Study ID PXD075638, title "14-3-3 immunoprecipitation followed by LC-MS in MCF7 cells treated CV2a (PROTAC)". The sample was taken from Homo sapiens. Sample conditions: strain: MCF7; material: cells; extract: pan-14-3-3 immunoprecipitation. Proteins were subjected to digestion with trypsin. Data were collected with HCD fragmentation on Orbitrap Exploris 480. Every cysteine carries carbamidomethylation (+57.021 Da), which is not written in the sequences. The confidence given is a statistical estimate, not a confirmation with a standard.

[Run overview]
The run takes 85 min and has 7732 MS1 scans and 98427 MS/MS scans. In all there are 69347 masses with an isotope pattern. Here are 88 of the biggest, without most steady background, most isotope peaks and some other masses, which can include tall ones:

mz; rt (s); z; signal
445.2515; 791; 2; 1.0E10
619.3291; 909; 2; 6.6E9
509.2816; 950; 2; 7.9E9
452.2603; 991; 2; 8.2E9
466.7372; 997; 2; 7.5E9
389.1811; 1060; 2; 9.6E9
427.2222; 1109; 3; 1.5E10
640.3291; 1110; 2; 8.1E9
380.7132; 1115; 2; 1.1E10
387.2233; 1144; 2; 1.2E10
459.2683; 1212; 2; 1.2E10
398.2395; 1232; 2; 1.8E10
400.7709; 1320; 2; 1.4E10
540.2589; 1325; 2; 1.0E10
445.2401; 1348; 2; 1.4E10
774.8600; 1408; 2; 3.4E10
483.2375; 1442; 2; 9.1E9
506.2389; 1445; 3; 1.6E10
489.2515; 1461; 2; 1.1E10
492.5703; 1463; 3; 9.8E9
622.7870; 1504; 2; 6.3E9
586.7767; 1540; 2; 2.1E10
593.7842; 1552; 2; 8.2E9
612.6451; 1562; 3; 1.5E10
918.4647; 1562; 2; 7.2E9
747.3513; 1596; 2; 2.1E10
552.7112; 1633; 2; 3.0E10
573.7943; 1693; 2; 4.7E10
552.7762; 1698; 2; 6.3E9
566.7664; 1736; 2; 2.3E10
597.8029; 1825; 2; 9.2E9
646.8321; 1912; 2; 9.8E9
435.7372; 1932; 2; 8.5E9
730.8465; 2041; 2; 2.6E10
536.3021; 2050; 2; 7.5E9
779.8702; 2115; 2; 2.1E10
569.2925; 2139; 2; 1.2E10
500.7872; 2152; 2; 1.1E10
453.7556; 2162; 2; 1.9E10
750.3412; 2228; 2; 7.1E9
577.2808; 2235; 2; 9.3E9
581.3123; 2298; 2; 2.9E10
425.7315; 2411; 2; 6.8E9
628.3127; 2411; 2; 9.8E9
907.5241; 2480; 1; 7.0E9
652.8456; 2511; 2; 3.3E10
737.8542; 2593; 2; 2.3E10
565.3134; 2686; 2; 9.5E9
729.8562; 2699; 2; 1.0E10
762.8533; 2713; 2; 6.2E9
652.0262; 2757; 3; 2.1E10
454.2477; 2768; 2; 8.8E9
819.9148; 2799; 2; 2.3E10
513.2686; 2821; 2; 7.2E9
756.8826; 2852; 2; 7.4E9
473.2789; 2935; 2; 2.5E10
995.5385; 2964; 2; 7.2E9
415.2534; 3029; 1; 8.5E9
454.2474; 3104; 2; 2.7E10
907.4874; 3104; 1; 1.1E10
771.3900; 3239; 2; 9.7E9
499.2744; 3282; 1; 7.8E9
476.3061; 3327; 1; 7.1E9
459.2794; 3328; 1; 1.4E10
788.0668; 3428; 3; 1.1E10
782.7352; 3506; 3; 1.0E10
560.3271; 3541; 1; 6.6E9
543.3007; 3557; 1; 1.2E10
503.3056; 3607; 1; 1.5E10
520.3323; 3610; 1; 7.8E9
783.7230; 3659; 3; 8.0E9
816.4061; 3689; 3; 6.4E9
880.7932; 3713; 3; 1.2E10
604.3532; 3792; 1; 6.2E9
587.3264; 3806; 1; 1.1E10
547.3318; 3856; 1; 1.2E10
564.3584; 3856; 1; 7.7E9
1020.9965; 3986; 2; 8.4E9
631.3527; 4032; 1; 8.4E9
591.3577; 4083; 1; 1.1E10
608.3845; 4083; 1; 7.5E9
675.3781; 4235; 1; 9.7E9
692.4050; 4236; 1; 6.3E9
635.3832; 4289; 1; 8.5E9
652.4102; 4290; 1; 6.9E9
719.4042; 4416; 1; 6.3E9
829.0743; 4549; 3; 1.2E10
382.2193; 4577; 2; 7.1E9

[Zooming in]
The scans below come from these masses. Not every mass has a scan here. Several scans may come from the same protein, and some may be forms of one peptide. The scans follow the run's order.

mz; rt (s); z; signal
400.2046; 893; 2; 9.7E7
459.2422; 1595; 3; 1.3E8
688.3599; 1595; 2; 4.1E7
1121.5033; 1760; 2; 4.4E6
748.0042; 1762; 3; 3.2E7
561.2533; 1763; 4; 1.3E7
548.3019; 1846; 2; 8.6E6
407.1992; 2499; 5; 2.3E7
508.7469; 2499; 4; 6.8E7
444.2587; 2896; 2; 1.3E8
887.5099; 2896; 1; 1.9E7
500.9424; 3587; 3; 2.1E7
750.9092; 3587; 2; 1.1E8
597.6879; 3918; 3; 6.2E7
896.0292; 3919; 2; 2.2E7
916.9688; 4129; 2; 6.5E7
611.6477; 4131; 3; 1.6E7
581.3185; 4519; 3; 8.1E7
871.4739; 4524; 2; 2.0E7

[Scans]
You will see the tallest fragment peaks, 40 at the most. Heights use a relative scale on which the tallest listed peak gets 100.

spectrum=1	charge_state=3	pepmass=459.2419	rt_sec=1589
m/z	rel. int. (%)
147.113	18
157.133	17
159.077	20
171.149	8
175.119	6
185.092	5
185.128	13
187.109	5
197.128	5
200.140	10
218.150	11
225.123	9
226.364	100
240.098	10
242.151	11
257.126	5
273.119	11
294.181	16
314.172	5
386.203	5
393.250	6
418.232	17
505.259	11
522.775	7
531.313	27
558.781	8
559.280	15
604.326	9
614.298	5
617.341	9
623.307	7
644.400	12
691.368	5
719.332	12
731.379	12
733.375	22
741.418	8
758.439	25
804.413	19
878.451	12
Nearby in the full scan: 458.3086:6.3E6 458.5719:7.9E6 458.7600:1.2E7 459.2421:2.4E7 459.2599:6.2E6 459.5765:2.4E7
Assignment: LQQQFNSHVFK
Match probability: 99%
Other candidates: none found
Source protein: Unconventional myosin-Vb (MYO5B, Q9ULV0)
Matched peaks: 147.113 [y1], 294.181 [y2], 393.250 [y3], 197.128 [y3 2+], 617.341 [y5], 731.379 [y6], 878.451 [y7], 242.151 [b2], 558.781 [y9-H2O 2+], 559.280 [y9-NH3 2+], 623.307 [y10-NH3 2+], 225.123 [b2-NH3]

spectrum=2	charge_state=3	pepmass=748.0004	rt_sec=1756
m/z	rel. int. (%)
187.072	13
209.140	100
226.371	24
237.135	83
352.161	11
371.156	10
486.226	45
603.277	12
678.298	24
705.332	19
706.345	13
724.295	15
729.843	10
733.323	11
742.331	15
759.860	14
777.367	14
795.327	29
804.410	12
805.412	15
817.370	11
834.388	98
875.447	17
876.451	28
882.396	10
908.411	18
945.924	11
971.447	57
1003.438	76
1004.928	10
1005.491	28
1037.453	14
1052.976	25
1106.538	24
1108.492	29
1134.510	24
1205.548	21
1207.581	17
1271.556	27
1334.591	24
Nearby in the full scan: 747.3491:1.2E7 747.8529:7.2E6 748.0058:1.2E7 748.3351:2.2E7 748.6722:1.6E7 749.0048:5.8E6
Assignment: HVDQEDAIEAYHGVCQTNR
Match probability: 99%
Other candidates: none found
Source protein: a variant or close relative of Unconventional myosin-Vb (MYO5B, Q9ULV0)
Matched peaks: 678.298 [y5], 777.367 [y6], 834.388 [y7], 971.447 [y8], 486.226 [y8 2+], 1134.510 [y9], 1205.548 [y10], 603.277 [y10 2+], 1334.591 [y11], 759.860 [y13 2+], 817.370 [y14 2+], 945.924 [y16 2+], 1003.438 [y17 2+], 1052.976 [y18 2+], 237.135 [b2], 352.161 [b3], 724.295 [b6], 795.327 [b7], 908.411 [b8], 1037.453 [b9], 1108.492 [b10], 1271.556 [b11], 733.323 [b13 2+], 209.140 [a2], 742.331 [parent-NH3 3+], 187.072 [internal-DA]

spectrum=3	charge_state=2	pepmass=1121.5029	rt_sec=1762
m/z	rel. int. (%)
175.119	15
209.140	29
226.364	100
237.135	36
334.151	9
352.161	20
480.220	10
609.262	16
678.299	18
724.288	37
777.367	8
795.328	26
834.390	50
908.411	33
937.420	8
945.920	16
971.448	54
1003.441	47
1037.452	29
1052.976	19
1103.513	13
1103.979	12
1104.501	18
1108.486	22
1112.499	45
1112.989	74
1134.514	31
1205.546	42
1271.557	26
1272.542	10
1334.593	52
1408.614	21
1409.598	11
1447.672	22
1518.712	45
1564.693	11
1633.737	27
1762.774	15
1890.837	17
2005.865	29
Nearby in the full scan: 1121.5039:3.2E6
Same neutral mass as scan 2, at another charge and at about the same time. The peaks in common include scan 2's y7, y8, y9, y10, y11, y16 2+, y17 2+ and y18 2+.
Assignment: HVDQEDAIEAYHGVCQTNR
Match probability: 99%
Other candidates: none found
Source protein: a variant or close relative of Unconventional myosin-Vb (MYO5B, Q9ULV0)
Matched peaks: 175.119 [y1], 678.299 [y5], 777.367 [y6], 834.390 [y7], 971.448 [y8], 1134.514 [y9], 1205.546 [y10], 1334.593 [y11], 1447.672 [y12], 1518.712 [y13], 1633.737 [y14], 1762.774 [y15], 1890.837 [y16], 945.920 [y16 2+], 2005.865 [y17], 1003.441 [y17 2+], 1052.976 [y18 2+], 237.135 [b2], 352.161 [b3], 480.220 [b4], 609.262 [b5], 724.288 [b6], 795.328 [b7], 908.411 [b8], 1037.452 [b9], 1108.486 [b10], 1271.557 [b11], 1408.614 [b12], 1564.693 [b14], 334.151 [b3-H2O], 209.140 [a2], 1112.499 [parent-H2O 2+], 1112.989 [parent-NH3 2+]

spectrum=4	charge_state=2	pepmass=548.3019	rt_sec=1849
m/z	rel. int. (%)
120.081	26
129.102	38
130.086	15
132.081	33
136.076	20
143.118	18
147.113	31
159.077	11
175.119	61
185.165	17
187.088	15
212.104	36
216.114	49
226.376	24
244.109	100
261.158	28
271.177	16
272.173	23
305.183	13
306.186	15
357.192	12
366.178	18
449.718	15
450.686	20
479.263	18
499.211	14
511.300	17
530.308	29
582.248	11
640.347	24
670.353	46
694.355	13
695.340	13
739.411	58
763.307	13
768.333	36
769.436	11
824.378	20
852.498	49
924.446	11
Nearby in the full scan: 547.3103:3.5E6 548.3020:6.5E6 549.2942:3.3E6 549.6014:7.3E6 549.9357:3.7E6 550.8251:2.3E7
Assignment: GWIVEHINK
Match probability: 99%
Other candidates: none found
Source protein: Unconventional myosin-Vb (MYO5B, Q9ULV0)
Matched peaks: 147.113 [y1], 261.158 [y2], 511.300 [y4], 640.347 [y5], 739.411 [y6], 852.498 [y7], 244.109 [b2], 357.192 [b3], 129.102 [y1-H2O], 130.086 [y1-NH3], 216.114 [a2], 366.178 [internal-VEH], 479.263 [internal-IVEH]

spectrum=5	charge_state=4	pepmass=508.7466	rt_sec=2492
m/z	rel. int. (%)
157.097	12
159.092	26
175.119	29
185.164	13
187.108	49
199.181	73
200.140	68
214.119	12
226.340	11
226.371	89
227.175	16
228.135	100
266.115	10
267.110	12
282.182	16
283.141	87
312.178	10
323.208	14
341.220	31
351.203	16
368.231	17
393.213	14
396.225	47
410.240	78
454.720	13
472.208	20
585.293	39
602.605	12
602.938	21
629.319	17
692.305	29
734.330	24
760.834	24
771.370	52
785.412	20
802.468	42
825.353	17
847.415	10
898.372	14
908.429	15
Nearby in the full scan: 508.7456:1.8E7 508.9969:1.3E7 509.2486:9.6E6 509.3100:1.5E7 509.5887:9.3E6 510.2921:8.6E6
Assignment: LLGVEHSQMEHWLCHR
Match probability: 99%
Other candidates: none found
Source protein: Unconventional myosin-Vb (MYO5B, Q9ULV0)
Matched peaks: 175.119 [y1], 312.178 [y2], 472.208 [y3], 585.293 [y4], 771.370 [y5], 908.429 [y6], 454.720 [y6 2+], 692.305 [y10 2+], 760.834 [y11 2+], 825.353 [y12 2+], 602.605 [y14 3+], 227.175 [b2], 199.181 [a2], 159.092 [W immonium], 602.938 [y14 3+ M+1]

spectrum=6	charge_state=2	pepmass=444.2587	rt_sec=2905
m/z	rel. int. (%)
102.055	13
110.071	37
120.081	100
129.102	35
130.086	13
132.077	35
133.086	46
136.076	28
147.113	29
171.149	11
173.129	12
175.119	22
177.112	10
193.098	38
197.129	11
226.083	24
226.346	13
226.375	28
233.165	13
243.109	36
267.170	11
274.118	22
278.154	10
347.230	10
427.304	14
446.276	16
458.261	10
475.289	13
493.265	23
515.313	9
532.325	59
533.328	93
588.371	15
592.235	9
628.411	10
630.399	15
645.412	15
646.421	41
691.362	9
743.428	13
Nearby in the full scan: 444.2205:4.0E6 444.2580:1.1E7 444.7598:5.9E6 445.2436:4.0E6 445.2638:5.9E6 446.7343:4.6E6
Assignment: NQLPFLR
Match probability: 95%
Other candidates: none found
Source protein: Unconventional myosin-Vb (MYO5B, Q9ULV0)
Matched peaks: 175.119 [y1], 532.325 [y4], 645.412 [y5], 243.109 [b2], 226.083 [b2-NH3], 120.081 [F immonium]

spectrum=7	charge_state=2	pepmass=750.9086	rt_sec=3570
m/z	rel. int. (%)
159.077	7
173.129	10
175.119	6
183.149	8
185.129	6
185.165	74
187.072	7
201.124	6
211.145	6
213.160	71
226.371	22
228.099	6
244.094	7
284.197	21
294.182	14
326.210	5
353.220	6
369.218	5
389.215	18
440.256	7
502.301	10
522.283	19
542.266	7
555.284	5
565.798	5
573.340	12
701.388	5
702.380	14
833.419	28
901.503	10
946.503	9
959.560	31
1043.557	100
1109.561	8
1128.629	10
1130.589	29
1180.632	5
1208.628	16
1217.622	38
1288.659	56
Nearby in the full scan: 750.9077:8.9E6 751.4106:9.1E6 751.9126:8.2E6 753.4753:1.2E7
Assignment: VLASSPIMEAIGNAK
Match probability: 99%
Other candidates: none found
Source protein: Unconventional myosin-Vb (MYO5B, Q9ULV0)
Matched peaks: 389.215 [y4], 502.301 [y5], 573.340 [y6], 702.380 [y7], 833.419 [y8], 946.503 [y9], 1043.557 [y10], 522.283 [y10 2+], 1130.589 [y11], 565.798 [y11 2+], 1217.622 [y12], 1288.659 [y13], 213.160 [b2], 284.197 [b3], 201.124 [y2-NH3], 353.220 [b4-H2O], 440.256 [b5-H2O], 185.165 [a2], 159.077 [internal-AS], 183.149 [internal-PI-CO], 185.129 [internal-LA], 211.145 [internal-PI], 542.266 [internal-PIMEA]

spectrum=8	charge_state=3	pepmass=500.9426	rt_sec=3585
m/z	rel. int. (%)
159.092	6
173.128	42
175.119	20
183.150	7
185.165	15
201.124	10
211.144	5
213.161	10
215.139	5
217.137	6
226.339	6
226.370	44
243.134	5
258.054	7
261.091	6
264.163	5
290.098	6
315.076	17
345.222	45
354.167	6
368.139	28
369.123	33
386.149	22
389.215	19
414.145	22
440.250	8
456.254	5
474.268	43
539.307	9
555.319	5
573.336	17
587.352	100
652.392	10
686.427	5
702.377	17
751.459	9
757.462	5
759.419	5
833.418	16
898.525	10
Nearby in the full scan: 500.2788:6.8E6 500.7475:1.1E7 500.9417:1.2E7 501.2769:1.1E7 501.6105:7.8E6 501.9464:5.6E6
The same neutral mass as scan 7, in a different charge state and at about the same time. Shared peaks include scan 7's b2, y4, y6, y7 and y8.
Assignment: VLASSPIMEAIGNAK
Match probability: 90%
Other candidates: none found
Source protein: Unconventional myosin-Vb (MYO5B, Q9ULV0)
Matched peaks: 389.215 [y4], 573.336 [y6], 702.377 [y7], 833.418 [y8], 213.161 [b2], 555.319 [b6], 201.124 [y2-NH3], 440.250 [b5-H2O], 185.165 [a2]

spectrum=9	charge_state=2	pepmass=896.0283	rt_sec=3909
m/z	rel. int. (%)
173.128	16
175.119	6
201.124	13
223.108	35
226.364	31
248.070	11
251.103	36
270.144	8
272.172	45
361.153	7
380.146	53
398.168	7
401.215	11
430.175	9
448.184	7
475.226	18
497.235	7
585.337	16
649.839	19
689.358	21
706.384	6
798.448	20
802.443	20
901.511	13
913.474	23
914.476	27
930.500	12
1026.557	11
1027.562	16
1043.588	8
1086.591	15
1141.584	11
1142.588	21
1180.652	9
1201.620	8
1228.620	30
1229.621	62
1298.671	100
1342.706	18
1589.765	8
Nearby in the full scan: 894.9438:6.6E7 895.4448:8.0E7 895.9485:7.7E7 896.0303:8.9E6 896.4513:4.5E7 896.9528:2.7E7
Assignment: IIASILHLGSVAIQAER
Match probability: 90%
Other candidates: none found
Source protein: Unconventional myosin-Vb (MYO5B, Q9ULV0)
Matched peaks: 175.119 [y1], 930.500 [y9], 1043.588 [y10], 1180.652 [y11], 913.474 [y9-NH3], 1026.557 [y10-NH3]
Probable co-eluting peptide: SLSCLSDLDGGVALEPR/2 at m/z 894.94, with 201.124 [b2], 272.172 [y2], 401.215 [y3], 448.184 [b4], 585.337 [y5], 798.448 [y8], 1141.584 [y11], 1228.620 [y12]

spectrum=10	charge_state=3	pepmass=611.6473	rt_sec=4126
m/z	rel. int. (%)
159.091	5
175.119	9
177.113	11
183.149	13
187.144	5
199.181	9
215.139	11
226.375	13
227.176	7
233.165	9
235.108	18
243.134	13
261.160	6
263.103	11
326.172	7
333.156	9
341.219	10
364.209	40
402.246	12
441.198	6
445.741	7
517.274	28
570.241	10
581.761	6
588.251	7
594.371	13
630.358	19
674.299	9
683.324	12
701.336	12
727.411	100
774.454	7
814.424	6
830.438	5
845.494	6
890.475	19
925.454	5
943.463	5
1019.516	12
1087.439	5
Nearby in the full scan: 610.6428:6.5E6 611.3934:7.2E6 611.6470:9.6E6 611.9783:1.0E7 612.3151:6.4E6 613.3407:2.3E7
Assignment: LEDETILEYPIDVQR
Match probability: 99%
Other candidates: none found
Source protein: Unconventional myosin-Vb (MYO5B, Q9ULV0)
Matched peaks: 175.119 [y1], 402.246 [y3], 517.274 [y4], 630.358 [y5], 727.411 [y6], 364.209 [y6 2+], 890.475 [y7], 445.741 [y7 2+], 1019.516 [y8], 243.134 [b2], 588.251 [b5], 701.336 [b6], 814.424 [b7], 943.463 [b8], 570.241 [b5-H2O], 683.324 [b6-H2O], 925.454 [b8-H2O], 215.139 [a2], 199.181 [internal-IL-CO], 227.176 [internal-IL], 326.172 [internal-PID]

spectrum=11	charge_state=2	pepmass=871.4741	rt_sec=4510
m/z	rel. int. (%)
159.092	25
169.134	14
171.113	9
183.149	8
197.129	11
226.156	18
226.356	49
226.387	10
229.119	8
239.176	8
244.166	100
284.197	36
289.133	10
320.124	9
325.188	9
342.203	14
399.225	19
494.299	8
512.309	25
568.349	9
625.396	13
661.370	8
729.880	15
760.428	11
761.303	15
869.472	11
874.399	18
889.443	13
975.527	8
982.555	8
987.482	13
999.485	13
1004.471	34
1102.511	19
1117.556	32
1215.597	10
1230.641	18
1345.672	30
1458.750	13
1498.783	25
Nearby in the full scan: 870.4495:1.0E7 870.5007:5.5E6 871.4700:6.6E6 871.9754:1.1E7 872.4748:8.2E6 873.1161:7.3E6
Assignment: LGILDLLDEECKVPK
Match probability: 99%
Other candidates: none found
Source protein: Unconventional myosin-Vb (MYO5B, Q9ULV0)
Matched peaks: 244.166 [y2], 889.443 [y7], 1004.471 [y8], 1117.556 [y9], 1230.641 [y10], 1345.672 [y11], 1458.750 [y12], 729.880 [y12 2+], 171.113 [b2], 284.197 [b3], 512.309 [b5], 625.396 [b6], 982.555 [b9], 1498.783 [b13], 226.156 [y2-H2O], 494.299 [b5-H2O], 169.134 [internal-VP-CO], 197.129 [internal-VP], 229.119 [internal-LD], 289.133 [internal-CK], 342.203 [internal-ILD], 399.225 [internal-GILD]

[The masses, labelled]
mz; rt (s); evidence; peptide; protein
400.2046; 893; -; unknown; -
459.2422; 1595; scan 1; LQQQFNSHVFK; MYO5B
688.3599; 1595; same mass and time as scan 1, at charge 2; LQQQFNSHVFK; MYO5B
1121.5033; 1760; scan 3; HVDQEDAIEAYHGVCQTNR; a variant or close relative of MYO5B
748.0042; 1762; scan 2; HVDQEDAIEAYHGVCQTNR; a variant or close relative of MYO5B
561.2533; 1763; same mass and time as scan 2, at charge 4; HVDQEDAIEAYHGVCQTNR; a variant or close relative of MYO5B
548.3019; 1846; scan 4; GWIVEHINK; MYO5B
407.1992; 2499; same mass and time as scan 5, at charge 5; LLGVEHSQMEHWLCHR; MYO5B
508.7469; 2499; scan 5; LLGVEHSQMEHWLCHR; MYO5B
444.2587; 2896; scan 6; NQLPFLR; MYO5B
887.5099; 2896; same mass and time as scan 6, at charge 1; NQLPFLR; MYO5B
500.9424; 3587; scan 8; VLASSPIMEAIGNAK; MYO5B
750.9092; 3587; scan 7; VLASSPIMEAIGNAK; MYO5B
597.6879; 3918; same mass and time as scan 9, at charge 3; IIASILHLGSVAIQAER; MYO5B
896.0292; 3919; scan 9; IIASILHLGSVAIQAER; MYO5B
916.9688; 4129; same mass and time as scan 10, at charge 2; LEDETILEYPIDVQR; MYO5B
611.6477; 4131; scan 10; LEDETILEYPIDVQR; MYO5B
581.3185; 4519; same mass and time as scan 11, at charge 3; LGILDLLDEECKVPK; MYO5B
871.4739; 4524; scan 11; LGILDLLDEECKVPK; MYO5B

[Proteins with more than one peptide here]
- Scans 1, 2, 3, 4, 5, 6, 7, 8, 9, 10 and 11: 9 peptides of Unconventional myosin-Vb (MYO5B, Q9ULV0) or of its close relatives.